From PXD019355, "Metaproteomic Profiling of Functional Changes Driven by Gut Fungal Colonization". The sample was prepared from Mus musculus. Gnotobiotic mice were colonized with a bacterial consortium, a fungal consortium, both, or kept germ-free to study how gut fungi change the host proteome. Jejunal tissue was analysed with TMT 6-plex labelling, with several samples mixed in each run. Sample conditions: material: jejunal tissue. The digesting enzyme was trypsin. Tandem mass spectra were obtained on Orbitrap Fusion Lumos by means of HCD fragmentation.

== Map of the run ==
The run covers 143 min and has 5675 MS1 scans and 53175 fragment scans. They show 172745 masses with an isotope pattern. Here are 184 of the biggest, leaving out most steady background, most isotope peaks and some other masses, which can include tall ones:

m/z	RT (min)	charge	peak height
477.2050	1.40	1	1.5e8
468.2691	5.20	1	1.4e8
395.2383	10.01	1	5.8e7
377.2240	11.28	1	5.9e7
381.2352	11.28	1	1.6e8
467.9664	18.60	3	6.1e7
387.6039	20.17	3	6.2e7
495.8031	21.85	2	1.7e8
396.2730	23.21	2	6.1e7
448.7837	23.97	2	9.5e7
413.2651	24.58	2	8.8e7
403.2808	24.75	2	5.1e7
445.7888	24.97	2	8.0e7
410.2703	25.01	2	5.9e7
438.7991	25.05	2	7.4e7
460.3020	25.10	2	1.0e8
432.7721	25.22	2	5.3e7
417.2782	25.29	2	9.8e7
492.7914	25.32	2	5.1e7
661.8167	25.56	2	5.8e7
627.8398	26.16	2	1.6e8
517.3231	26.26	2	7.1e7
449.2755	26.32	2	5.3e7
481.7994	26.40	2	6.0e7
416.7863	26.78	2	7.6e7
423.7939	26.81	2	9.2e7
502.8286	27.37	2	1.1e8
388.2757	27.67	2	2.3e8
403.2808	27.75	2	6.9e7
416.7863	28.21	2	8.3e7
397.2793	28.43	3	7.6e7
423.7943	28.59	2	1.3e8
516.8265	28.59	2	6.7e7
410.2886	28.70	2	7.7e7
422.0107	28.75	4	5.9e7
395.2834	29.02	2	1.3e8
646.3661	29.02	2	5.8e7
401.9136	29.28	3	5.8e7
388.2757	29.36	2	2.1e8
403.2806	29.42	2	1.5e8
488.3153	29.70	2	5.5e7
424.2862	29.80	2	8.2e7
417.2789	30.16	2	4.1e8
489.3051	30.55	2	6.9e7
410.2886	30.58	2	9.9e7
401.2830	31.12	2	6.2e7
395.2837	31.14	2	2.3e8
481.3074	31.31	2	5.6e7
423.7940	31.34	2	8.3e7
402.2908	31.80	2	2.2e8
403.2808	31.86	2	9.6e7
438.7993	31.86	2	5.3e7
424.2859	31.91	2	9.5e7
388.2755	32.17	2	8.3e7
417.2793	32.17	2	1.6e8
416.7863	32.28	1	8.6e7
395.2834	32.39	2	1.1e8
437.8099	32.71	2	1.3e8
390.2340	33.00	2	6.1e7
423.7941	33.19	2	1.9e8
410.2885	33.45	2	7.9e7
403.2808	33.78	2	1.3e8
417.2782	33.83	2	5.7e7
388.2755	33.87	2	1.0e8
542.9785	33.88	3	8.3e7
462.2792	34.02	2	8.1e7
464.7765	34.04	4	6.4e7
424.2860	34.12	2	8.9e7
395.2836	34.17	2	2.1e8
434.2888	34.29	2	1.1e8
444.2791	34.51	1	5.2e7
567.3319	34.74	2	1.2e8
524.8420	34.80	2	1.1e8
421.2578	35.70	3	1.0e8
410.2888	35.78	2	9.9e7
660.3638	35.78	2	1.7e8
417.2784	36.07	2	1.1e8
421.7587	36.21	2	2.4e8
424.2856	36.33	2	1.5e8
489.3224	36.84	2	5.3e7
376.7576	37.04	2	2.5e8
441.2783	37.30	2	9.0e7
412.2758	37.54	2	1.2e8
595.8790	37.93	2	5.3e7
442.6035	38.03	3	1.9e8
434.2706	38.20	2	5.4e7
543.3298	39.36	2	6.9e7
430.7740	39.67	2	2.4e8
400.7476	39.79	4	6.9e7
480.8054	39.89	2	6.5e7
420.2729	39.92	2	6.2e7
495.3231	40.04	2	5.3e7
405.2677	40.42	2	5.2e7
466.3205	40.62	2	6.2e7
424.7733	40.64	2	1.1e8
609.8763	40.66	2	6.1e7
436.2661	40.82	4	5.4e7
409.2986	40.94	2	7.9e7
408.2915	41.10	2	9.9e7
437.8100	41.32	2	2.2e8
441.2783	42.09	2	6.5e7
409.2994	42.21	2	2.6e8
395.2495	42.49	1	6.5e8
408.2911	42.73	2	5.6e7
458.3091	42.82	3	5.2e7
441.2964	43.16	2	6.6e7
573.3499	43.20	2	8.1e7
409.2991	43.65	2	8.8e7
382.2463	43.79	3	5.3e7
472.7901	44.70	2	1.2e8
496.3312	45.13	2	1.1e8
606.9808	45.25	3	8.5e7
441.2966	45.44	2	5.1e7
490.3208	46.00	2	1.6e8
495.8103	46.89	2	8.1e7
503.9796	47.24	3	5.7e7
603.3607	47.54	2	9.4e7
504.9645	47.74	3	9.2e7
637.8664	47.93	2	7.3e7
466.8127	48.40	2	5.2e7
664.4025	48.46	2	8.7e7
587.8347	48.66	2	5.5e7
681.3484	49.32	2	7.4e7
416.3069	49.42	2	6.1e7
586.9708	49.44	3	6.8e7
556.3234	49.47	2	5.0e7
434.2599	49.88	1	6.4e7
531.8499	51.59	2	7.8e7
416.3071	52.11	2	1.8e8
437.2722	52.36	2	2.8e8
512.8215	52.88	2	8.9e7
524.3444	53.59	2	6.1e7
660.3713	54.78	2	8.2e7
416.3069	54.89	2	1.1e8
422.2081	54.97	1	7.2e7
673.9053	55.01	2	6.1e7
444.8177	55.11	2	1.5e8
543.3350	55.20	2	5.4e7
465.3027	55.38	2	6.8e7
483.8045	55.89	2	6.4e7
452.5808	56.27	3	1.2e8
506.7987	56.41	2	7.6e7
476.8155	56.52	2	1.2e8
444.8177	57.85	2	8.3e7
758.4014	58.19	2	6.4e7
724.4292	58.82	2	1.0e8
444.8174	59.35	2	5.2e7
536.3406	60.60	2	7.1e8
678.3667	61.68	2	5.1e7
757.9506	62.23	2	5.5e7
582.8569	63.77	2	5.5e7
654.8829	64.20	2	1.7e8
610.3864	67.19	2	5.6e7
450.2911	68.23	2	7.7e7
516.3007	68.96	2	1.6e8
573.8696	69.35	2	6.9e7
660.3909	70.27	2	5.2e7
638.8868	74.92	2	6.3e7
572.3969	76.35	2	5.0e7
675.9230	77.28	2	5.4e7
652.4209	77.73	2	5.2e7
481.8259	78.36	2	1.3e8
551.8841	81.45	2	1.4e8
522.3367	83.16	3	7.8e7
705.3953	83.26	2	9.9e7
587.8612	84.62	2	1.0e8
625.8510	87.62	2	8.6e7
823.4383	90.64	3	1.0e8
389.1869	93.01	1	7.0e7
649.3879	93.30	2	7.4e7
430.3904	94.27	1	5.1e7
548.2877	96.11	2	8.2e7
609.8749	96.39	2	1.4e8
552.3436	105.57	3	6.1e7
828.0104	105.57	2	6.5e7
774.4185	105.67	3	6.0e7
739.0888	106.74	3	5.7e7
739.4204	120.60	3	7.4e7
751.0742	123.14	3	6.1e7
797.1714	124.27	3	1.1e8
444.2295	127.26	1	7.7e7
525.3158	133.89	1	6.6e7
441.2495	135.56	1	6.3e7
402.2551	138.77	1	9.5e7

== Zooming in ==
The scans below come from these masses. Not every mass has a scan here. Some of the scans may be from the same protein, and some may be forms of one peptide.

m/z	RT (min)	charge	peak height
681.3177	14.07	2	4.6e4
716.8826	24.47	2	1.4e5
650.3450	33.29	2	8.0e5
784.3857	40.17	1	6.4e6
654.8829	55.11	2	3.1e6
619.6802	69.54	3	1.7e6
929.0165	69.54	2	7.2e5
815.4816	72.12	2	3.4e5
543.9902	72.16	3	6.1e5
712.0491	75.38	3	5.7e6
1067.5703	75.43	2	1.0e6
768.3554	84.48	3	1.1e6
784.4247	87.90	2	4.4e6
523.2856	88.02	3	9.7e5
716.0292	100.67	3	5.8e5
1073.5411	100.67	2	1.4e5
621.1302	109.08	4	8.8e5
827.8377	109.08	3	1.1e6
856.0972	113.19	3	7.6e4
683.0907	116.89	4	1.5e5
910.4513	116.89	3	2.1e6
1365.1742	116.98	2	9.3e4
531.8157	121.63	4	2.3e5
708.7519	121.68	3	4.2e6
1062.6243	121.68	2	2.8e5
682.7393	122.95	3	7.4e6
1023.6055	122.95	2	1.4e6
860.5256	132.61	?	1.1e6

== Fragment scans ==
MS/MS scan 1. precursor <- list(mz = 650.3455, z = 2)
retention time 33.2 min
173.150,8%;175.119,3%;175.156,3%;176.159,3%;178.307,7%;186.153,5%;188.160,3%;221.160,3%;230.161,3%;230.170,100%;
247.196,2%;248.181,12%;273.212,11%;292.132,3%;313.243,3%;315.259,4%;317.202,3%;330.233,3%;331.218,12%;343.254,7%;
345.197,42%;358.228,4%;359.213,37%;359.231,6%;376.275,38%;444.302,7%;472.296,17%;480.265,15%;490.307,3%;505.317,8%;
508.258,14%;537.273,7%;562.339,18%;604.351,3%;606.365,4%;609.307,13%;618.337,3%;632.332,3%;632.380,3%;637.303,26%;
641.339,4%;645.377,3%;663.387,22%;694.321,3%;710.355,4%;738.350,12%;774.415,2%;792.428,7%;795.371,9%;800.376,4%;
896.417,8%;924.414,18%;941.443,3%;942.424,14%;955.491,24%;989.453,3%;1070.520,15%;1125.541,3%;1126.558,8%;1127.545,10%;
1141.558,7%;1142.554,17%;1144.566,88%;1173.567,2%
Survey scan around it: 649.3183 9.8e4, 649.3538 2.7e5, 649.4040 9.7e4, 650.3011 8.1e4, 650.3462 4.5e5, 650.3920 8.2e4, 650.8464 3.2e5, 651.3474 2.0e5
Proposed peptide: [+229.1629]-DYETGEK[+229.1629] (confidence 0.99)
Peak labels:
230.170  tag ion
317.202  a1
345.197  b1
376.275  y1
480.265  a2
505.317  y2
508.258  b2
562.339  y3
609.307  a3
637.303  b3
641.339  precursor-H2O(2+)
645.377  y4-H2O
663.387  y4
710.355  a4
738.350  b4
774.415  y5-H2O
792.428  y5
795.371  b5
896.417  a6
924.414  b6
955.491  y6

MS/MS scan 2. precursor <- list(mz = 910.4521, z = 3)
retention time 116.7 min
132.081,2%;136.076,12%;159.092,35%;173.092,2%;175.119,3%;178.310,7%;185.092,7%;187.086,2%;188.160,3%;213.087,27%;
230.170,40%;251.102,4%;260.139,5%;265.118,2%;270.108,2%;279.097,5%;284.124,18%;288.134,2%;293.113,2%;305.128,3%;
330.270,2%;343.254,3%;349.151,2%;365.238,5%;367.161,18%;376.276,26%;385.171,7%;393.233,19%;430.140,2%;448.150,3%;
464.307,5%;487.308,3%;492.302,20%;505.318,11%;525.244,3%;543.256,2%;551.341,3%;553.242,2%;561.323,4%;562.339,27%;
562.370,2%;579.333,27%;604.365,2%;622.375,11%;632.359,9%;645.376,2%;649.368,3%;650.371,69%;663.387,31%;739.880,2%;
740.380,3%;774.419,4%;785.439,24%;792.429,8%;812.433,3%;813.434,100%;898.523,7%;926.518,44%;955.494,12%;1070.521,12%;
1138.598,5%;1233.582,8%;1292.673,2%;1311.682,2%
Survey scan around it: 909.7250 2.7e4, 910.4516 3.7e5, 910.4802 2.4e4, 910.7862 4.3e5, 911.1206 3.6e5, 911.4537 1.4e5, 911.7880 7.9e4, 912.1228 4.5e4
Against scan 1, this peptide measures about 1429.66 Da heavier. Shared peaks include that scan's y1, y2, y3, y4, y5 and y6.
Proposed peptide: [+229.1629]-YVSAYIPDATWYDYETGEK[+229.1629] (confidence 0.99)
Peak labels:
136.076  imm. Y
159.092  imm. W
173.092  internal-AT
185.092  internal-PD-CO
213.087  internal-PD
230.170  tag ion
251.102  internal-YD-CO
260.139  internal-TW-CO
265.118  internal-YE-CO
279.097  internal-YD
284.124  internal-PDA
288.134  internal-TW
293.113  internal-YE
365.238  a1
376.276  y1
385.171  internal-PDAT
393.233  b1
464.307  a2
487.308  y2-H2O
492.302  b2
505.318  y2
551.341  a3
561.323  b3-H2O
562.339  y3
579.333  b3
622.375  a4
632.359  b4-H2O
645.376  y4-H2O
650.371  b4
663.387  y4
774.419  y5-H2O
785.439  a5
792.429  y5
813.434  b5
898.523  a6
926.518  b6
955.494  y6
1070.521  y7
1138.598  b8
1233.582  y8
1292.673  b10-H2O

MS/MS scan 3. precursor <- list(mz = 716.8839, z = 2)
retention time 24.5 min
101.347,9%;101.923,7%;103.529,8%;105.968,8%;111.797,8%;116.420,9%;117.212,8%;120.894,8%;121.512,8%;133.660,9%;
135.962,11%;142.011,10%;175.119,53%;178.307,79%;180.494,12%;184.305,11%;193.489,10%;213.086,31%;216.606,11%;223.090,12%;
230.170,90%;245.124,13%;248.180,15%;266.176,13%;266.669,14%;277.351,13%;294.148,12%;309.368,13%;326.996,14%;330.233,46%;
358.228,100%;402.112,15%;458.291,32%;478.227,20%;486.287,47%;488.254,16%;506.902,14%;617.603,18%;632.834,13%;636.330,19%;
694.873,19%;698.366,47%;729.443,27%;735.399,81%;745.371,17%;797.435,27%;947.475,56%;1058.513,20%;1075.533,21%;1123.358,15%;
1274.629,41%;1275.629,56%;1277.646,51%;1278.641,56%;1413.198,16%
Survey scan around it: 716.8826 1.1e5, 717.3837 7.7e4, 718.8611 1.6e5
Proposed peptide: [+229.1629]-QQPDVTTTASR (confidence 0.99)
Peak labels:
175.119  y1
230.170  tag ion
245.124  y2-NH3
330.233  a1
358.228  b1
458.291  a2
486.287  b2
636.330  y6
698.366  b4
735.399  y7
797.435  b5
947.475  y9
1058.513  y10-NH3
1075.533  y10

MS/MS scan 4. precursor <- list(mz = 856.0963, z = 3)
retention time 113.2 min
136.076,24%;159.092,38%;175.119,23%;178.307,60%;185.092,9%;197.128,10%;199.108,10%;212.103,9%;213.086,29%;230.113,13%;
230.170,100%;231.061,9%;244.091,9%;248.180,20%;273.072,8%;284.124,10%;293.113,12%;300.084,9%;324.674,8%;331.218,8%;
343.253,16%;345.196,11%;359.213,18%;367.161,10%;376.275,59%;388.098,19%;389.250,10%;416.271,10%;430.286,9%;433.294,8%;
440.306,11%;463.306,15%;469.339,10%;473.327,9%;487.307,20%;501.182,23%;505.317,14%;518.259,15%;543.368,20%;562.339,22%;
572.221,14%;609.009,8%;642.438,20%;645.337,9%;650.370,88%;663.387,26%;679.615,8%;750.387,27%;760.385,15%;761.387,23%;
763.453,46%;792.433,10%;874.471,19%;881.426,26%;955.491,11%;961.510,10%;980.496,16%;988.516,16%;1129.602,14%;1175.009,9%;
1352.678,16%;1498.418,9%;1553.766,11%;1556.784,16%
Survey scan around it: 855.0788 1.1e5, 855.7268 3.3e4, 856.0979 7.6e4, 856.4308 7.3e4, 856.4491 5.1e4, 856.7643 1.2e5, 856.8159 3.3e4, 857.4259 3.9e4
Relative to scan 2, this peptide measures about 163.07 Da lighter. Shared peaks include scan 2's y1, y2, y3, y4, y5 and y6. Moved by the same mass: scan 2's b3 to 416.271 (b2 here), b4 to 487.307 (b3 here), b5 to 650.370 (b4 here), b6 to 763.453 (b5 here).
Proposed peptide: [+229.1629]-VSAYIPDATWYDYETGEK[+229.1629] (confidence 0.99)
Peak labels:
136.076  imm. Y
159.092  imm. W
230.170  tag ion
284.124  internal-PDA
376.275  y1
416.271  b2
487.307  b3
505.317  y2
562.339  y3
650.370  b4
663.387  y4
763.453  b5
792.433  y5
955.491  y6
1129.602  b9-H2O

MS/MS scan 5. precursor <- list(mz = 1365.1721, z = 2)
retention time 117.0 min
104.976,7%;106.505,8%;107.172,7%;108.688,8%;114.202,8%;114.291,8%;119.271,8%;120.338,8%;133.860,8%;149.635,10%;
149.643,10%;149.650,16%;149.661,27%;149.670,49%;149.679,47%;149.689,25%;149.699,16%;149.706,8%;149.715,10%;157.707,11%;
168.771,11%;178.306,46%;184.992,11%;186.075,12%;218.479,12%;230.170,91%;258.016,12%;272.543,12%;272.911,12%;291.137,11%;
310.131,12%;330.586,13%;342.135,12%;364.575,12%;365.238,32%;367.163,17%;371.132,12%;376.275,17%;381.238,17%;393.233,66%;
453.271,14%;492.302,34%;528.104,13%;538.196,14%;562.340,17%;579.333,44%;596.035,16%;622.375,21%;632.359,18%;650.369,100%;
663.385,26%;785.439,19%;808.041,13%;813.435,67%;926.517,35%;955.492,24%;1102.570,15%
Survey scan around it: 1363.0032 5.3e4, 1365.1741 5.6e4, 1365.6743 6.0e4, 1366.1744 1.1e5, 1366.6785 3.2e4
Same neutral mass as scan 2, at another charge and at about the same time. The peaks in common include that scan's b3, b4, b5, b6, y1, y3, y4 and y6.
Proposed peptide: [+229.1629]-YVSAYIPDATWYDYETGEK[+229.1629] (confidence 0.99)
Peak labels:
230.170  tag ion
365.238  a1
376.275  y1
393.233  b1
492.302  b2
562.340  y3
579.333  b3
622.375  a4
632.359  b4-H2O
650.369  b4
663.385  y4
785.439  a5
813.435  b5
926.517  b6
955.492  y6

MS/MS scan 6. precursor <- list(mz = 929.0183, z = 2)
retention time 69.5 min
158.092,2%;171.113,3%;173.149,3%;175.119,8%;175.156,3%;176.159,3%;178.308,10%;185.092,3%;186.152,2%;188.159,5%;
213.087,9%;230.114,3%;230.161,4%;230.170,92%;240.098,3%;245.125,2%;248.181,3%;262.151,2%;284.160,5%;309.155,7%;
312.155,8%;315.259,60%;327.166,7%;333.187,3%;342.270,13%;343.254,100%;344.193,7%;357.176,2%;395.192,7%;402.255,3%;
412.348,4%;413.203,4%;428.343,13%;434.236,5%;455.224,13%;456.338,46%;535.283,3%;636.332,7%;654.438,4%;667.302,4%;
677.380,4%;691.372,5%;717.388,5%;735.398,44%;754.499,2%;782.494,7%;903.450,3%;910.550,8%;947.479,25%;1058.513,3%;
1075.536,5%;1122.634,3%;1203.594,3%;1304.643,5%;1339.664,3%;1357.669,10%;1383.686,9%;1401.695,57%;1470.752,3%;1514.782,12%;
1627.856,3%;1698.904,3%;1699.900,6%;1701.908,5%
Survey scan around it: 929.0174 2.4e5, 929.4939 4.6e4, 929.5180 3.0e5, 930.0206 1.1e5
Against scan 3, this peptide measures about 424.27 Da heavier. Shared peaks include that scan's y1, y6, y7, y9 and y10. Shifted by that mass: scan 3's b1 to 782.494 (b5 here), b2 to 910.550 (b6 here), b4 to 1122.634 (b8 here).
Proposed peptide: [+229.1629]-IIPTQQPDVTTTASR (confidence 0.99)
Peak labels:
158.092  y1-NH3
175.119  y1
185.092  internal-PD-CO
213.087  internal-PD
230.114  internal-TQ
230.170  tag ion
245.125  y2-NH3
262.151  y2
309.155  internal-PTQ-H2O
312.155  internal-PDV
315.259  a1
327.166  internal-PTQ
333.187  y3
343.254  b1
413.203  internal-PDVT
428.343  a2
434.236  y4
455.224  internal-PTQQ
456.338  b2
535.283  y5
636.332  y6
654.438  b4
667.302  internal-PTQQPD
717.388  y7-H2O
735.398  y7
754.499  a5
782.494  b5
910.550  b6
947.479  y9
1058.513  y10-NH3
1075.536  y10
1122.634  b8
1203.594  y11
1304.643  y12
1383.686  y13-H2O
1401.695  y13
1514.782  y14

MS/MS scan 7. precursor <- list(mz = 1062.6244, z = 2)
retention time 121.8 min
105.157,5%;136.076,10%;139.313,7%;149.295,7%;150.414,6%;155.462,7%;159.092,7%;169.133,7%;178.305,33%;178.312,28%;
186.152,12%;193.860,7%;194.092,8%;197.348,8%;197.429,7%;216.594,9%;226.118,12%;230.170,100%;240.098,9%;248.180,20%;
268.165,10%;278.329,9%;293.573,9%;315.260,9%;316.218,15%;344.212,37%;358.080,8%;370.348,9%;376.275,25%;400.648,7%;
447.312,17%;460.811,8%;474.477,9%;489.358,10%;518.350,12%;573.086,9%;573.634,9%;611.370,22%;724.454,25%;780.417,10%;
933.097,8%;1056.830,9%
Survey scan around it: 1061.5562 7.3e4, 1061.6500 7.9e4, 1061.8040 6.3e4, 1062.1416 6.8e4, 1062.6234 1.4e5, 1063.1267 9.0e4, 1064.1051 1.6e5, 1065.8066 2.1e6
Proposed peptide: [+229.1629]-NPLGLIVALDENQAAK[+229.1629] (confidence 0.90)
Peak labels:
230.170  tag ion
268.165  internal-PLG
316.218  a1
344.212  b1
376.275  y1
447.312  y2
518.350  y3
611.370  b4
724.454  b5

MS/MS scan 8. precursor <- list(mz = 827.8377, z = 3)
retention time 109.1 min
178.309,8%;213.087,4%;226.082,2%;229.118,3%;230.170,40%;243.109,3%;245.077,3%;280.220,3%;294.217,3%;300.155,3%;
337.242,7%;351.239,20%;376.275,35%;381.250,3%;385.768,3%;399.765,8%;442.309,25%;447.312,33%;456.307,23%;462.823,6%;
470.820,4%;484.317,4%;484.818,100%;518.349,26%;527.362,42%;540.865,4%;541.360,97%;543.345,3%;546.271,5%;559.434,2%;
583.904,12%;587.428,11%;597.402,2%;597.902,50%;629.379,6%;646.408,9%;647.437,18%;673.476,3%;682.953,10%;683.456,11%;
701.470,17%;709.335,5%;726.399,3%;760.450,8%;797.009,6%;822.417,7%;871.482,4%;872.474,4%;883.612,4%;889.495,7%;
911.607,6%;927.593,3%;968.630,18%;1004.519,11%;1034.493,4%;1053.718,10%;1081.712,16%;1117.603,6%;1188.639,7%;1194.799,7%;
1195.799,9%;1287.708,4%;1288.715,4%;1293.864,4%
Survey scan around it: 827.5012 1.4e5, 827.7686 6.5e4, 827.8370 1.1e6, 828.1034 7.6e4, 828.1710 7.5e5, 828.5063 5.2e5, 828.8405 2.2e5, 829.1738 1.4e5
Against scan 7, the neutral mass is about 357.26 Da heavier. Shared peaks include scan 7's y1, y2 and y3. Moved by the same mass: that scan's b1 to 701.470 (b2 here), b4 to 968.630 (b5 here), b5 to 1081.712 (b6 here).
Proposed peptide: [+229.1629]-K[+229.1629]NPLGLIVALDENQAAK[+229.1629] (confidence 0.99)
Peak labels:
229.118  internal-LD
230.170  tag ion
243.109  internal-NQ
245.077  internal-DE
294.217  b1(2+)
300.155  internal-ALD
351.239  b2(2+)
376.275  y1
381.250  internal-PLGL
399.765  b3(2+)
447.312  y2
456.307  b4(2+)
484.818  b5(2+)
518.349  y3
541.360  b6(2+)
559.434  a1
587.428  b1
597.902  b7(2+)
629.379  y4-NH3
646.408  y4
647.437  b8(2+)
673.476  a2
682.953  b9(2+)
683.456  b2-H2O
701.470  b2
760.450  y5
797.009  b11(2+)
871.482  y6-H2O
872.474  y6-NH3
883.612  a4
889.495  y6
911.607  b4
968.630  b5
1004.519  y7
1053.718  a6
1081.712  b6
1117.603  y8
1188.639  y9
1194.799  b7
1195.799  b7+i
1287.708  y10
1288.715  y10+i
1293.864  b8

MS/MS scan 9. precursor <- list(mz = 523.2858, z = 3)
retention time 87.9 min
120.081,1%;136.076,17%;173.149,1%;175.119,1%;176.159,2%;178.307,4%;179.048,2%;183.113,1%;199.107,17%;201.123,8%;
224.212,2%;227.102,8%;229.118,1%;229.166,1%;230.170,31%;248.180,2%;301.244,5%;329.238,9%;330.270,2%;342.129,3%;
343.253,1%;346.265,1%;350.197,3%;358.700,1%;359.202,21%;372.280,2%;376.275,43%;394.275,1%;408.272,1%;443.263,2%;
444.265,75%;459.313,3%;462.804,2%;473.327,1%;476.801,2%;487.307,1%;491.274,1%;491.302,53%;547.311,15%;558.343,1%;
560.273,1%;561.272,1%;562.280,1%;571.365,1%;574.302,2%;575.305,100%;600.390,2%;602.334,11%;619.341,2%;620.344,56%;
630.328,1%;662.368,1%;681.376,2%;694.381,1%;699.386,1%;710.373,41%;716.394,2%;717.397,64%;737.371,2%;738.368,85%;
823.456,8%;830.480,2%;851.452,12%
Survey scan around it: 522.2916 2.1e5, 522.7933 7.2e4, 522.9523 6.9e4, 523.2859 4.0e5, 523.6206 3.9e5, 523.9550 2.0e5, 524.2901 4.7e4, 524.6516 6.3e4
Proposed peptide: [+229.1629]-VDMYLPEDK[+229.1629] (confidence 0.99)
Peak labels:
136.076  imm. Y
199.107  internal-PE-CO
227.102  internal-PE
230.170  tag ion
301.244  a1
329.238  b1
342.129  internal-PED
350.197  y4-H2O(2+)
359.202  y4(2+)
376.275  y1
444.265  b2
491.302  y2
547.311  a3
575.305  b3
602.334  y3-H2O
620.344  y3
699.386  y4-H2O
710.373  a4
717.397  y4
738.368  b4
823.456  a5
830.480  y5
851.452  b5

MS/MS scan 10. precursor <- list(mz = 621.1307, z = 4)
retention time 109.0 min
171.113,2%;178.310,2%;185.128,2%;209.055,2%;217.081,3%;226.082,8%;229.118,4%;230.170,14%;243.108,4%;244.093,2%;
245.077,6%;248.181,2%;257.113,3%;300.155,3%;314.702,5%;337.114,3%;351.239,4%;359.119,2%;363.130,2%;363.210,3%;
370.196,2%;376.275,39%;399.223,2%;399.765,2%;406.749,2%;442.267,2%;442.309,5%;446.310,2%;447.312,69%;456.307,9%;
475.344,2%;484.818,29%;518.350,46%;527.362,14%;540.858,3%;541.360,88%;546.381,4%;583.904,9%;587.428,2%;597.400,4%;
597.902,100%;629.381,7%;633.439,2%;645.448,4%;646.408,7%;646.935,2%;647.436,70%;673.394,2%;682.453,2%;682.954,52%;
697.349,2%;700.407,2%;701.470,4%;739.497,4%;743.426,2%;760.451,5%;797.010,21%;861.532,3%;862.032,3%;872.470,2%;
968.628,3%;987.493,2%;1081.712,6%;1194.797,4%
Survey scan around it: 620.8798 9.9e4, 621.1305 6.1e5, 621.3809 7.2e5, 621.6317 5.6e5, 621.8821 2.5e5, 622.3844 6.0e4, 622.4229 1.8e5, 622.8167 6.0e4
The same neutral mass as scan 8, in a different charge state and at about the same time. Recurring here: scan 8's b8(2+), b9(2+), b11(2+), y1, y2, y3, y4 and y5.
Proposed peptide: [+229.1629]-K[+229.1629]NPLGLIVALDENQAAK[+229.1629] (confidence 0.99)
Peak labels:
171.113  internal-LG
185.128  internal-AL
217.081  internal-DE-CO
226.082  internal-EN-H2O
229.118  internal-LD
230.170  tag ion
243.108  internal-NQ
244.093  internal-EN
245.077  internal-DE
300.155  internal-ALD
351.239  b2(2+)
359.119  internal-DEN
376.275  y1
399.223  internal-VALD
399.765  b3(2+)
447.312  y2
456.307  b4(2+)
484.818  b5(2+)
518.350  y3
541.360  b6(2+)
587.428  b1
597.902  b7(2+)
629.381  y4-NH3
646.408  y4
647.436  b8(2+)
682.954  b9(2+)
701.470  b2
739.497  b10(2+)
743.426  y5-NH3
760.451  y5
797.010  b11(2+)
861.532  b12(2+)
862.032  b12(2+)+i
872.470  y6-NH3
968.628  b5
987.493  y7-NH3
1081.712  b6
1194.797  b7

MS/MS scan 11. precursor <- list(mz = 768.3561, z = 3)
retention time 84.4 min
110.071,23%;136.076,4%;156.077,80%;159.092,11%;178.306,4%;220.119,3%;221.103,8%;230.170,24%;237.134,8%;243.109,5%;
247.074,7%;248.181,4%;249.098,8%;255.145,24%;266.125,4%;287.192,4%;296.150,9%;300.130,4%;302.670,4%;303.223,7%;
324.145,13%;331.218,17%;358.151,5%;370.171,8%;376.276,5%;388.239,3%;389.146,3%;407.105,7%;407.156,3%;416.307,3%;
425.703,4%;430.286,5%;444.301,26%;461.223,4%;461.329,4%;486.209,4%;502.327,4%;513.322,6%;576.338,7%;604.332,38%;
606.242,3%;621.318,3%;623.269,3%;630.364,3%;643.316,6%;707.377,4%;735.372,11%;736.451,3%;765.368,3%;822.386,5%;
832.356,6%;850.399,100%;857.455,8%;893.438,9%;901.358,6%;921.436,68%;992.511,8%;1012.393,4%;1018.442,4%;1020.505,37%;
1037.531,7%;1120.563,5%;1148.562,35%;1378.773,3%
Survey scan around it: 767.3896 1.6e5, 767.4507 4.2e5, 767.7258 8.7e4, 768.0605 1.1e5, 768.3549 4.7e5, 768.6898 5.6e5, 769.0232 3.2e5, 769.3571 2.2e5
Proposed peptide: [+229.1629]-TLC[+57.0215]MDAVQHWGNQYDVH (confidence 0.99)
Peak labels:
110.071  imm. H
136.076  imm. Y
156.077  y1
159.092  imm. W
230.170  tag ion
237.134  y2-H2O
243.109  internal-NQ
247.074  internal-MD
255.145  y2
266.125  internal-QH
296.150  internal-HW-CO
300.130  internal-GNQ
303.223  a1
324.145  internal-HW
331.218  b1
358.151  internal-WGN
370.171  y3
407.105  internal-C[+57.0215]MD
407.156  internal-QYD
416.307  a2
444.301  b2
486.209  internal-WGNQ
576.338  a3
604.332  b3
643.316  b9(2+)
707.377  a4
735.372  b4
832.356  y7
850.399  b5
893.438  a6
921.436  b6
992.511  a7
1018.442  y8
1020.505  b7
1120.563  a8
1148.562  b8

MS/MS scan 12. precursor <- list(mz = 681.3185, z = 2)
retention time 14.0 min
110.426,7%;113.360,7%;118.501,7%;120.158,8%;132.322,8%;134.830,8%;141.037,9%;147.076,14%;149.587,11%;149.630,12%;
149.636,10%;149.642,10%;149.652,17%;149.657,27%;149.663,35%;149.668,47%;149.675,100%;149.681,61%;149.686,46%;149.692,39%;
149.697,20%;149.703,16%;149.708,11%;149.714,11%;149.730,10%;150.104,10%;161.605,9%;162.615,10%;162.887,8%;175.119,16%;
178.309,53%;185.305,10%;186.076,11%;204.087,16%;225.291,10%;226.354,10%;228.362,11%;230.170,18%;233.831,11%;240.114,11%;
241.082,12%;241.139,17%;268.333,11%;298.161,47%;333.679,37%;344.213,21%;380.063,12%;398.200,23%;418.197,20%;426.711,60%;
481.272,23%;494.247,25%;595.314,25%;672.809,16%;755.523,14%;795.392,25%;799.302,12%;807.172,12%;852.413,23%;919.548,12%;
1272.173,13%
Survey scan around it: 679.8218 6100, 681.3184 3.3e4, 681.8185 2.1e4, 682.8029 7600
Proposed peptide: [+229.1629]-NHNAEGYAEQ (confidence 0.99)
Peak labels:
147.076  y1
230.170  tag ion
344.213  b1
398.200  b5(2+)
418.197  b6-NH3(2+)
426.711  b6(2+)
481.272  b2
595.314  b3
672.809  precursor-NH3(2+)
795.392  b5
852.413  b6

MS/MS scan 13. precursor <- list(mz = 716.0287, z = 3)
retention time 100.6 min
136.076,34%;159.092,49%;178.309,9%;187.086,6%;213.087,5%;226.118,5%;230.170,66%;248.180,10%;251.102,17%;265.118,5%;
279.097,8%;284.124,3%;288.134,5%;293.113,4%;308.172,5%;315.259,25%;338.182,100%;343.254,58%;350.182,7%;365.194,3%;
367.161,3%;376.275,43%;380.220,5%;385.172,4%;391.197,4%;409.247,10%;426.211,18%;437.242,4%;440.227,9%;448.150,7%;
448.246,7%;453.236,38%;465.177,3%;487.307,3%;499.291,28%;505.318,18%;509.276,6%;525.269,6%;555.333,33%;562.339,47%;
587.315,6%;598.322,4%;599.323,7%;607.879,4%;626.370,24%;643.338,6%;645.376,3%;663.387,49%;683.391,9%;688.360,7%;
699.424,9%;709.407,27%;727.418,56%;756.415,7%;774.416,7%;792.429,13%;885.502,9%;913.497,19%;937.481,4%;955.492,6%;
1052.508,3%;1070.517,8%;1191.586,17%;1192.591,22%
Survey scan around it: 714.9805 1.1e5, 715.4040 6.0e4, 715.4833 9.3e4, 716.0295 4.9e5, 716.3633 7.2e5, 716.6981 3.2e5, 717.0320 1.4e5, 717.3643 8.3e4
Against scan 4, this peptide measures about 420.20 Da lighter. Recurring here: scan 4's y1, y2, y3, y4, y5 and y6. Moved by the same mass: scan 4's b5 to 343.254 (b1 here).
Proposed peptide: [+229.1629]-IPDATWYDYETGEK[+229.1629] (confidence 0.99)
Peak labels:
136.076  imm. Y
159.092  imm. W
213.087  internal-PD
230.170  tag ion
251.102  internal-YD-CO
265.118  internal-YE-CO
279.097  internal-YD
284.124  internal-PDA
288.134  internal-TW
293.113  internal-YE
315.259  a1
343.254  b1
376.275  y1
385.172  internal-PDAT
465.177  internal-WYD
487.307  y2-H2O
505.318  y2
555.333  b3
562.339  y3
626.370  b4
645.376  y4-H2O
663.387  y4
699.424  a5
709.407  b5-H2O
727.418  b5
774.416  y5-H2O
792.429  y5
885.502  a6
913.497  b6
937.481  y6-H2O
955.492  y6
1052.508  y7-H2O
1070.517  y7
1191.586  b8
1192.591  b8+i

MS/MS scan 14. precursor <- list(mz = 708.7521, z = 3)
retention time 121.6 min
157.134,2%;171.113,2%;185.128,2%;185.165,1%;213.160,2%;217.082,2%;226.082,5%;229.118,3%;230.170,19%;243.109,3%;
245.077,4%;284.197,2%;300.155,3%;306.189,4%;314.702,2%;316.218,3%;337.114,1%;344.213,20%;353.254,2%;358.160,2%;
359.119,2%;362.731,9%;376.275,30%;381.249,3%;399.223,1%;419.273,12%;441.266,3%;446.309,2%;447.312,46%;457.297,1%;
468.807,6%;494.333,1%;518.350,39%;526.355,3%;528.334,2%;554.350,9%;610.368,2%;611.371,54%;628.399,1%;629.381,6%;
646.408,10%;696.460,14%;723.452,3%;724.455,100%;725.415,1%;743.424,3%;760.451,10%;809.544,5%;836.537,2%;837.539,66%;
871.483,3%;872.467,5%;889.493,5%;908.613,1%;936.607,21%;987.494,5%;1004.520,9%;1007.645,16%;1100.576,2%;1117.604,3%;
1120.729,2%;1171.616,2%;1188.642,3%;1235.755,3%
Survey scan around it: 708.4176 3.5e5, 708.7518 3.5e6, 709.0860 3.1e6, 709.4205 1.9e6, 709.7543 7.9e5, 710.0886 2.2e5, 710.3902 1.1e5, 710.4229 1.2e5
Same neutral mass as scan 7, in a different charge state and at about the same time. Recurring here: that scan's b1, b4, b5, y1, y2 and y3.
Proposed peptide: [+229.1629]-NPLGLIVALDENQAAK[+229.1629] (confidence 0.99)
Peak labels:
157.134  internal-AL-CO
171.113  internal-LG
185.128  internal-AL
185.165  internal-IV-CO
213.160  internal-IV
217.082  internal-DE-CO
229.118  internal-LD
230.170  tag ion
243.109  internal-NQ
245.077  internal-DE
284.197  internal-LGL
300.155  internal-ALD
316.218  a1
344.213  b1
358.160  internal-LDE
359.119  internal-DEN
376.275  y1
381.249  internal-PLGL
399.223  internal-VALD
441.266  b2
447.312  y2
494.333  internal-PLGLI
518.350  y3
526.355  a3
554.350  b3
611.371  b4
628.399  y4-H2O
629.381  y4-NH3
646.408  y4
696.460  a5
724.455  b5
743.424  y5-NH3
760.451  y5
809.544  a6
837.539  b6
871.483  y6-H2O
872.467  y6-NH3
889.493  y6
908.613  a7
936.607  b7
987.494  y7-NH3
1004.520  y7
1007.645  b8
1100.576  y8-NH3
1117.604  y8
1120.729  b9
1171.616  y9-NH3
1188.642  y9
1235.755  b10

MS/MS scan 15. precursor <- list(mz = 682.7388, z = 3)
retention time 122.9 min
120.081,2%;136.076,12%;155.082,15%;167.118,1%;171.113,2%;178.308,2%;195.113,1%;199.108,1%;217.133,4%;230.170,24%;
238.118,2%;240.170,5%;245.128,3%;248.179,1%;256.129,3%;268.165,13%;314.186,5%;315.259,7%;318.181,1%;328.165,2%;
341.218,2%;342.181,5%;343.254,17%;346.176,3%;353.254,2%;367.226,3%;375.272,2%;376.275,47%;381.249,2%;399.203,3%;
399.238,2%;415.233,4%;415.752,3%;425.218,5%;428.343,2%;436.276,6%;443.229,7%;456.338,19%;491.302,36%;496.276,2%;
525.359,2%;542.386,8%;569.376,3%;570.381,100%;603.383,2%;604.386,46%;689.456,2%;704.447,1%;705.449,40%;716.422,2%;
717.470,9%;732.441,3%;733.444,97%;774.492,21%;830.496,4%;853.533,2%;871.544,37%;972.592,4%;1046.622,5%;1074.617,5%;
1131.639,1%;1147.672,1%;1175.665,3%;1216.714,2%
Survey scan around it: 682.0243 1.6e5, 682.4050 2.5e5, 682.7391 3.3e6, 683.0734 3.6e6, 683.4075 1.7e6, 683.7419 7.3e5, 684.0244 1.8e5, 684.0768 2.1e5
Proposed peptide: [+229.1629]-LLNYPPFTPGILDK[+229.1629] (confidence 0.99)
Peak labels:
120.081  imm. F
136.076  imm. Y
155.082  internal-PG
167.118  internal-PP-CO
171.113  internal-GI
195.113  internal-PP
199.108  internal-TP
217.133  internal-PF-CO
230.170  tag ion
238.118  internal-TPG-H2O
245.128  internal-PF
256.129  internal-TPG
268.165  internal-PGI
315.259  a1
328.165  internal-PFT-H2O
342.181  internal-PPF
343.254  b1
346.176  internal-PFT
376.275  y1
381.249  internal-PGIL
428.343  a2
436.276  y6(2+)
443.229  internal-PPFT
456.338  b2
491.302  y2
496.276  internal-PGILD
542.386  a3
570.381  b3
604.386  y3
705.449  a4
716.422  b4-NH3
717.470  y4
733.444  b4
774.492  y5
830.496  b5
853.533  y6-H2O
871.544  y6
972.592  y7
1046.622  a7
1074.617  b7
1147.672  a8
1175.665  b8
1216.714  y9

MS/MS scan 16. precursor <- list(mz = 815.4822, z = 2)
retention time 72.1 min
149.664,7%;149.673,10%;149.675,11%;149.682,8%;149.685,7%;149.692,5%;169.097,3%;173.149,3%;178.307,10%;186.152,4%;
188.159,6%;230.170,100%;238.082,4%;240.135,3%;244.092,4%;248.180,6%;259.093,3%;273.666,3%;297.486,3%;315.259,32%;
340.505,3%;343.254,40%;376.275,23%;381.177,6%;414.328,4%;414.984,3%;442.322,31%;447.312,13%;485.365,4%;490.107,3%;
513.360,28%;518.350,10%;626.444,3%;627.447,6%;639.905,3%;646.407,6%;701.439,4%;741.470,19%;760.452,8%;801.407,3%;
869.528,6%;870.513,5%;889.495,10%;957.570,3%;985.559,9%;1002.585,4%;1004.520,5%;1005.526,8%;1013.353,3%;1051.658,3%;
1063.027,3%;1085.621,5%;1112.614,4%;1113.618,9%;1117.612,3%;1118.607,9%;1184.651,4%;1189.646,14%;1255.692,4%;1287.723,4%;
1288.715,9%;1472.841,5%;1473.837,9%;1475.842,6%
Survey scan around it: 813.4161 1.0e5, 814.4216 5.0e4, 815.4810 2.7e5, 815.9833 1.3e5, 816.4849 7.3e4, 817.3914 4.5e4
Against scan 7, this peptide measures about 494.28 Da lighter. Recurring here: that scan's y1, y2 and y3.
Proposed peptide: [+229.1629]-IVALDENQAAK[+229.1629] (confidence 0.99)
Peak labels:
230.170  tag ion
244.092  internal-EN
315.259  a1
343.254  b1
376.275  y1
414.328  a2
442.322  b2
447.312  y2
485.365  a3
513.360  b3
518.350  y3
626.444  b4
646.407  y4
741.470  b5
760.452  y5
870.513  b6
889.495  y6
1004.520  y7
1112.614  b8
1117.612  y8

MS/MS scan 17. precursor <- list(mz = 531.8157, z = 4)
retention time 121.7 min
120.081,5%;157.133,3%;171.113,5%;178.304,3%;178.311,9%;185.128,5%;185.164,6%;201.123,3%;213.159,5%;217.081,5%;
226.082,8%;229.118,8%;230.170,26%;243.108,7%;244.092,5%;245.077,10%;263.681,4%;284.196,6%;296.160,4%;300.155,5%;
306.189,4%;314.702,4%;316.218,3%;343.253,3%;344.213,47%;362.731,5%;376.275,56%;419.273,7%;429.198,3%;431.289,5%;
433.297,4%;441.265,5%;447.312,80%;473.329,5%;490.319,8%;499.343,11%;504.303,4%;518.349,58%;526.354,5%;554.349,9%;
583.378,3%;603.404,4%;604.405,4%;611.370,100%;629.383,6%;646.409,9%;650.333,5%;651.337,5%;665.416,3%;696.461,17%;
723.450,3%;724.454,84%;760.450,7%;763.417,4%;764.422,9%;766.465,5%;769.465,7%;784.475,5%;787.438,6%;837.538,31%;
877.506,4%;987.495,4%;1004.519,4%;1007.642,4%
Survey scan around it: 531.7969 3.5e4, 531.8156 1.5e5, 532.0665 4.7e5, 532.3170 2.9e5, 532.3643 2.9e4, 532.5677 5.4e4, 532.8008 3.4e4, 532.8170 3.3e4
The same neutral mass as scan 7, at another charge and at about the same time. Shared peaks include scan 7's b1, b4, b5, y1, y2 and y3.
Proposed peptide: [+229.1629]-NPLGLIVALDENQAAK[+229.1629] (confidence 0.99)
Peak labels:
157.133  internal-AL-CO
171.113  internal-LG
185.128  internal-AL
185.164  internal-IV-CO
201.123  internal-LD-CO
213.159  internal-IV
217.081  internal-DE-CO
226.082  internal-EN-H2O
229.118  internal-LD
230.170  tag ion
243.108  internal-NQ
244.092  internal-EN
245.077  internal-DE
284.196  internal-LGL
300.155  internal-ALD
316.218  a1
344.213  b1
376.275  y1
429.198  internal-ALDE
441.265  b2
447.312  y2
518.349  y3
526.354  a3
554.349  b3
583.378  a4
611.370  b4
629.383  y4-NH3
646.409  y4
696.461  a5
724.454  b5
760.450  y5
837.538  b6
987.495  y7-NH3
1004.519  y7
1007.642  b8

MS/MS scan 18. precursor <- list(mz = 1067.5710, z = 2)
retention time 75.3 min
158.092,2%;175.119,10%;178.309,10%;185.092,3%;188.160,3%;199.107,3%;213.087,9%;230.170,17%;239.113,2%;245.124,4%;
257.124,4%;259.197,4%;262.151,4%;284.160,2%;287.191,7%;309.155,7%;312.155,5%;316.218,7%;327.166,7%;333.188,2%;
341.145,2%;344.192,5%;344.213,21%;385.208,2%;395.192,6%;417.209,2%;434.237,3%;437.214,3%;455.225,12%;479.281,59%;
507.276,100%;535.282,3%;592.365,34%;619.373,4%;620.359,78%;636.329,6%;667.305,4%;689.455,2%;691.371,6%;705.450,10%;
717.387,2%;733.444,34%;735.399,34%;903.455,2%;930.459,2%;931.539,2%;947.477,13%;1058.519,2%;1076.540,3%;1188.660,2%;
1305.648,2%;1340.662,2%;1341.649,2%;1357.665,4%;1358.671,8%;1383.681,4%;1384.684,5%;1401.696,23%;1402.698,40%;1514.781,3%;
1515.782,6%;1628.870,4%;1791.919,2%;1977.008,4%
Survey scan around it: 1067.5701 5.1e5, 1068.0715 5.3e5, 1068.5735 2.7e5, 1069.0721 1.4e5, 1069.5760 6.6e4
Against scan 6, the neutral mass is about 277.11 Da heavier. Shared peaks include scan 6's y3, y4, y5, y6, y7, y9, y13 and y14. Shifted by that mass: scan 6's b1 to 620.359 (b4 here), b2 to 733.444 (b5 here), b4 to 931.539 (b7 here).
Proposed peptide: [+229.1629]-GGYIIPTQQPDVTTTASR (confidence 0.99)
Peak labels:
158.092  y1-NH3
175.119  y1
185.092  internal-PD-CO
199.107  internal-PT
213.087  internal-PD
230.170  tag ion
245.124  y2-NH3
257.124  internal-QQ
259.197  a1
262.151  y2
287.191  b1
309.155  internal-PTQ-H2O
312.155  internal-PDV
316.218  a2
327.166  internal-PTQ
333.188  y3
341.145  internal-QPD
344.213  b2
417.209  y4-NH3
434.237  y4
455.225  internal-PTQQ
479.281  a3
507.276  b3
535.282  y5
592.365  a4
620.359  b4
636.329  y6
667.305  internal-PTQQPD
705.450  a5
717.387  y7-H2O
733.444  b5
735.399  y7
930.459  y9-NH3
931.539  b7
947.477  y9
1058.519  y10-NH3
1383.681  y13-H2O
1384.684  y13-H2O+i
1401.696  y13
1514.781  y14
1515.782  y14+i

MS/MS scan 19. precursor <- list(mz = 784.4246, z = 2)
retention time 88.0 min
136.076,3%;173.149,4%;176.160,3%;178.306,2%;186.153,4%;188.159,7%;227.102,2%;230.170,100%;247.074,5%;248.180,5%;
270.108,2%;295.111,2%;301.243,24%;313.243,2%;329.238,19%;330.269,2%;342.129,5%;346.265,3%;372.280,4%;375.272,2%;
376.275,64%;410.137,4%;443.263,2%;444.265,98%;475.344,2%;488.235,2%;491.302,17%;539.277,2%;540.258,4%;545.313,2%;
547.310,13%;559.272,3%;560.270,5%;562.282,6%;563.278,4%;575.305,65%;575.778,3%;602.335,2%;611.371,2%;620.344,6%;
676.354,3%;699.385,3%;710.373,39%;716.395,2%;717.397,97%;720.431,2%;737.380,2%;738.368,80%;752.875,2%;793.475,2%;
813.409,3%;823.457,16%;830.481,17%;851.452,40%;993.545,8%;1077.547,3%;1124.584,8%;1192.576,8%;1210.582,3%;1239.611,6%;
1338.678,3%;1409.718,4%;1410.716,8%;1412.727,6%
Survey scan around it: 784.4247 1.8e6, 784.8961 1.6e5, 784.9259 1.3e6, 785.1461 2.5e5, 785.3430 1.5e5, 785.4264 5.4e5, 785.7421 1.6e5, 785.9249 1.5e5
The same neutral mass as scan 9, at another charge and at about the same time. Recurring here: that scan's b3, b4, b5, y1, y2, y3, y4 and y5.
Proposed peptide: [+229.1629]-VDMYLPEDK[+229.1629] (confidence 0.99)
Peak labels:
136.076  imm. Y
227.102  internal-PE
230.170  tag ion
247.074  internal-DM
295.111  internal-MY
301.243  a1
329.238  b1
342.129  internal-PED
376.275  y1
410.137  internal-DMY
444.265  b2
491.302  y2
547.310  a3
575.305  b3
602.335  y3-H2O
620.344  y3
699.385  y4-H2O
710.373  a4
717.397  y4
738.368  b4
823.457  a5
830.481  y5
851.452  b5
993.545  y6
1077.547  b7
1124.584  y7
1192.576  b8
1239.611  y8

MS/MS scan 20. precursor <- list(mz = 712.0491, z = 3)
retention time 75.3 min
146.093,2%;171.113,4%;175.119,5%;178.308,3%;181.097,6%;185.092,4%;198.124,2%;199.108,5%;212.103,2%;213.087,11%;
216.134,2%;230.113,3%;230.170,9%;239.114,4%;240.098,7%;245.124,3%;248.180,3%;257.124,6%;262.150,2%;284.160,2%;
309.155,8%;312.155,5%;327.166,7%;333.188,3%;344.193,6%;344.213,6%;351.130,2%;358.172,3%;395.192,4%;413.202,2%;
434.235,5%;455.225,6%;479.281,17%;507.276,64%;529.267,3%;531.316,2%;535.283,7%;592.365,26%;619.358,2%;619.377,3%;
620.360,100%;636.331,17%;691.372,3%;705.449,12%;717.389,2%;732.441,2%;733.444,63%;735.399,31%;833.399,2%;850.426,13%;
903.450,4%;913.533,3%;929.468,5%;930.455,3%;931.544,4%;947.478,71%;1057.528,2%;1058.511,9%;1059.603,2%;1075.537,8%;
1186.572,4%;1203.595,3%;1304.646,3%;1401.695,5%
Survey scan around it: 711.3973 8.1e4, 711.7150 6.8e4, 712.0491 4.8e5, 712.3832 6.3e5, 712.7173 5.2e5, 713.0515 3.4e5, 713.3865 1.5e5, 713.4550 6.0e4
Same neutral mass as scan 18, in a different charge state and at about the same time. Recurring here: that scan's y2, y3, y4, y5, y6, y7, y9 and y13.
Proposed peptide: [+229.1629]-GGYIIPTQQPDVTTTASR (confidence 0.99)
Peak labels:
171.113  internal-PT-CO
175.119  y1
181.097  internal-PT-H2O
185.092  internal-PD-CO
199.108  internal-PT
212.103  internal-TQ-H2O
213.087  internal-PD
230.113  internal-TQ
230.170  tag ion
245.124  y2-NH3
257.124  internal-QQ
262.150  y2
309.155  internal-PTQ-H2O
312.155  internal-PDV
327.166  internal-PTQ
333.188  y3
344.213  b2
358.172  internal-TQQ
413.202  internal-PDVT
434.235  y4
455.225  internal-PTQQ
479.281  a3
507.276  b3
529.267  y10-H2O(2+)
535.283  y5
592.365  a4
620.360  b4
636.331  y6
705.449  a5
717.389  y7-H2O
733.444  b5
735.399  y7
833.399  y8-NH3
850.426  y8
913.533  b7-H2O
929.468  y9-H2O
930.455  y9-NH3
931.544  b7
947.478  y9
1057.528  y10-H2O
1058.511  y10-NH3
1059.603  b8
1075.537  y10
1186.572  y11-NH3
1203.595  y11
1304.646  y12
1401.695  y13

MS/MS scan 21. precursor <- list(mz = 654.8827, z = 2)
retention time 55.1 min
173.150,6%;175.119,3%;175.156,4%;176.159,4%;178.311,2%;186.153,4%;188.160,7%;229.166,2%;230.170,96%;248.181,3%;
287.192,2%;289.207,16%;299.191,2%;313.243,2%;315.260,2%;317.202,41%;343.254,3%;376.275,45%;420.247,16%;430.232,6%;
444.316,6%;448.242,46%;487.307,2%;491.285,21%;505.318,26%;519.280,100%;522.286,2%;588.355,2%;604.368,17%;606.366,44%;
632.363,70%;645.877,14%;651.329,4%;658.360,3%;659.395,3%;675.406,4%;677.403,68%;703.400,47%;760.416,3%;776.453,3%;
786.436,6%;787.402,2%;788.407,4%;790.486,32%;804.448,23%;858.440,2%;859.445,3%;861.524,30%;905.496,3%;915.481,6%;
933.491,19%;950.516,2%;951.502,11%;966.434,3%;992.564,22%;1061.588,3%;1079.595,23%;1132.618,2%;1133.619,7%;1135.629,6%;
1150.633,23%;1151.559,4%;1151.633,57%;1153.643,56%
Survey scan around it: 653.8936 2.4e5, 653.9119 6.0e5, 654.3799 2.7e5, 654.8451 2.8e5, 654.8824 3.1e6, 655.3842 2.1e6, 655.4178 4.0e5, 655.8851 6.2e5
Proposed peptide: [+229.1629]-SMAIATEK[+229.1629] (confidence 0.99)
Peak labels:
230.170  tag ion
289.207  a1
317.202  b1
376.275  y1
420.247  a2
430.232  b2-H2O
448.242  b2
487.307  y2-H2O
491.285  a3
505.318  y2
519.280  b3
588.355  y3-H2O
604.368  a4
606.366  y3
632.363  b4
645.877  precursor-H2O(2+)
659.395  y4-H2O
675.406  a5
677.403  y4
703.400  b5
776.453  a6
786.436  b6-H2O
790.486  y5
804.448  b6
861.524  y6
905.496  a7
915.481  b7-H2O
933.491  b7
992.564  y7

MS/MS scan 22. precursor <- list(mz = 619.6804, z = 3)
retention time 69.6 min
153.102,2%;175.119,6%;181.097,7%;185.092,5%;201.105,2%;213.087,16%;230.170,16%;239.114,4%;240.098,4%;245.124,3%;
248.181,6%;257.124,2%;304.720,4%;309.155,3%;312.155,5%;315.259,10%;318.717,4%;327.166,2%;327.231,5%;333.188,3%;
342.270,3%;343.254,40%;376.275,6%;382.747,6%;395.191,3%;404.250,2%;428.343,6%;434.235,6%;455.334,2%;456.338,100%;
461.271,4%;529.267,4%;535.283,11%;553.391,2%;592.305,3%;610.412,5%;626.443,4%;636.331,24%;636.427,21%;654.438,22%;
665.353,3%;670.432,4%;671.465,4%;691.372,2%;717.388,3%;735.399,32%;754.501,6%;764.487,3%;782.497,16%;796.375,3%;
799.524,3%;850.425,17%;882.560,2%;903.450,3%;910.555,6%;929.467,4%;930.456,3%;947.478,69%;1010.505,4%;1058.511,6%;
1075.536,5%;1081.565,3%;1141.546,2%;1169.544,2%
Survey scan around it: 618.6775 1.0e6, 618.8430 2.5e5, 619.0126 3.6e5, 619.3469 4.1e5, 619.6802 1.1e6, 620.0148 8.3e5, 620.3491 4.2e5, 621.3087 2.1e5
The same neutral mass as scan 6, at another charge and at about the same time. Shared peaks include that scan's y1, y3, y4, y5, y6, y7, y9 and y10.
Proposed peptide: [+229.1629]-IIPTQQPDVTTTASR (confidence 0.99)
Peak labels:
175.119  y1
185.092  internal-PD-CO
213.087  internal-PD
230.170  tag ion
245.124  y2-NH3
257.124  internal-QQ
309.155  internal-PTQ-H2O
312.155  internal-PDV
315.259  a1
327.166  internal-PTQ
333.188  y3
343.254  b1
428.343  a2
434.235  y4
456.338  b2
529.267  y10-H2O(2+)
535.283  y5
553.391  b3
626.443  a4
636.331  y6
636.427  b4-H2O
654.438  b4
717.388  y7-H2O
735.399  y7
754.501  a5
764.487  b5-H2O
782.497  b5
850.425  y8
882.560  a6
910.555  b6
929.467  y9-H2O
930.456  y9-NH3
947.478  y9
1058.511  y10-NH3
1075.536  y10

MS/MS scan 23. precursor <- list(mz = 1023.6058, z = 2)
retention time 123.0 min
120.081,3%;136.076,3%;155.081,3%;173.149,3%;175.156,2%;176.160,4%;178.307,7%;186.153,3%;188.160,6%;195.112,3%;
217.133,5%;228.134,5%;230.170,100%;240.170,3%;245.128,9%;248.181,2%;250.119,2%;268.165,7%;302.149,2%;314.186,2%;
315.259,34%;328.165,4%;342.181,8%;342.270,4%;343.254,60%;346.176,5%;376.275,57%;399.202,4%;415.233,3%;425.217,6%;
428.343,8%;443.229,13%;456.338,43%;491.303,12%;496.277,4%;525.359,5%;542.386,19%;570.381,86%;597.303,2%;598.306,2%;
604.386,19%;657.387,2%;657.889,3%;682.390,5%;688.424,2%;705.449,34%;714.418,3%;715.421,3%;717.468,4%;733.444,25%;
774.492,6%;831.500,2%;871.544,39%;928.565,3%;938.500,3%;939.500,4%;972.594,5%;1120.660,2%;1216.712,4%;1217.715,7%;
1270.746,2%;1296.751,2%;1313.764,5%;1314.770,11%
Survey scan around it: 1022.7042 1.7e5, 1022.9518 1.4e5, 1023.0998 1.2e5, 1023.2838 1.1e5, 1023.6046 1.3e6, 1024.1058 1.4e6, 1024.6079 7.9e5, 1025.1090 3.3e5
The same neutral mass as scan 15, at another charge and at about the same time. Shared peaks include scan 15's y1, y2, y3, y4, y5, y6, y7 and y9.
Proposed peptide: [+229.1629]-LLNYPPFTPGILDK[+229.1629] (confidence 0.99)
Peak labels:
120.081  imm. F
136.076  imm. Y
155.081  internal-PG
195.112  internal-PP
217.133  internal-PF-CO
228.134  internal-LN
230.170  tag ion
245.128  internal-PF
268.165  internal-PGI
315.259  a1
328.165  internal-PFT-H2O
342.181  internal-PPF
343.254  b1
346.176  internal-PFT
376.275  y1
428.343  a2
443.229  internal-PPFT
456.338  b2
491.303  y2
496.277  internal-PGILD
542.386  a3
570.381  b3
597.303  internal-PPFTPG
604.386  y3
657.387  y10(2+)
657.889  y10(2+)+i
705.449  a4
717.468  y4
733.444  b4
774.492  y5
871.544  y6
972.594  y7
1216.712  y9
1313.764  y10

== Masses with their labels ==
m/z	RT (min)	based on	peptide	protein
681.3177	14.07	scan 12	[+229.1629]-NHNAEGYAEQ	Sis
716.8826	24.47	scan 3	[+229.1629]-QQPDVTTTASR	Sis
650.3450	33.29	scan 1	[+229.1629]-DYETGEK[+229.1629]	Sis
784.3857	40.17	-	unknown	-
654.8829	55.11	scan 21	[+229.1629]-SMAIATEK[+229.1629]	Sis
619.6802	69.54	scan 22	[+229.1629]-IIPTQQPDVTTTASR	Sis
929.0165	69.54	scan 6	[+229.1629]-IIPTQQPDVTTTASR	Sis
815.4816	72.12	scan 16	[+229.1629]-IVALDENQAAK[+229.1629]	Sis
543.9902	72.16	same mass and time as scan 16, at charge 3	[+229.1629]-IVALDENQAAK[+229.1629]	Sis
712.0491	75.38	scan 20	[+229.1629]-GGYIIPTQQPDVTTTASR	Sis
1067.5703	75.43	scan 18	[+229.1629]-GGYIIPTQQPDVTTTASR	Sis
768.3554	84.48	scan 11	[+229.1629]-TLC[+57.0215]MDAVQHWGNQYDVH	Sis
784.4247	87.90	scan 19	[+229.1629]-VDMYLPEDK[+229.1629]	Sis
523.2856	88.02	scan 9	[+229.1629]-VDMYLPEDK[+229.1629]	Sis
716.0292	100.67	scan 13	[+229.1629]-IPDATWYDYETGEK[+229.1629]	Sis
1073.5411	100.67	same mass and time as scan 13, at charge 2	[+229.1629]-IPDATWYDYETGEK[+229.1629]	Sis
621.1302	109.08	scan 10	[+229.1629]-K[+229.1629]NPLGLIVALDENQAAK[+229.1629]	Sis
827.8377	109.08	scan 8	[+229.1629]-K[+229.1629]NPLGLIVALDENQAAK[+229.1629]	Sis
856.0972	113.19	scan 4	[+229.1629]-VSAYIPDATWYDYETGEK[+229.1629]	Sis
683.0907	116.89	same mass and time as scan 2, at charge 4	[+229.1629]-YVSAYIPDATWYDYETGEK[+229.1629]	Sis
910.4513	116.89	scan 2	[+229.1629]-YVSAYIPDATWYDYETGEK[+229.1629]	Sis
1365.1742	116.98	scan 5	[+229.1629]-YVSAYIPDATWYDYETGEK[+229.1629]	Sis
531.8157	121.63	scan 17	[+229.1629]-NPLGLIVALDENQAAK[+229.1629]	Sis
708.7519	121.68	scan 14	[+229.1629]-NPLGLIVALDENQAAK[+229.1629]	Sis
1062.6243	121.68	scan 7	[+229.1629]-NPLGLIVALDENQAAK[+229.1629]	Sis
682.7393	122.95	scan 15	[+229.1629]-LLNYPPFTPGILDK[+229.1629]	Sis
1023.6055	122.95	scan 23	[+229.1629]-LLNYPPFTPGILDK[+229.1629]	Sis
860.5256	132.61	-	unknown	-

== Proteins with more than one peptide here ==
- Scans 1, 2, 3, 4, 5, 6, 7, 8, 9, 10, 11, 12, 13, 14, 15, 16, 17, 18, 19, 20, 21, 22 and 23: 15 peptides of Sucrase-isomaltase, intestinal (Sis, F8VQM5). These scans cover residues 514-527, 533-549, 555-562, 651-660, 742-760, 768-776 and 783-817 of its 1818 residues.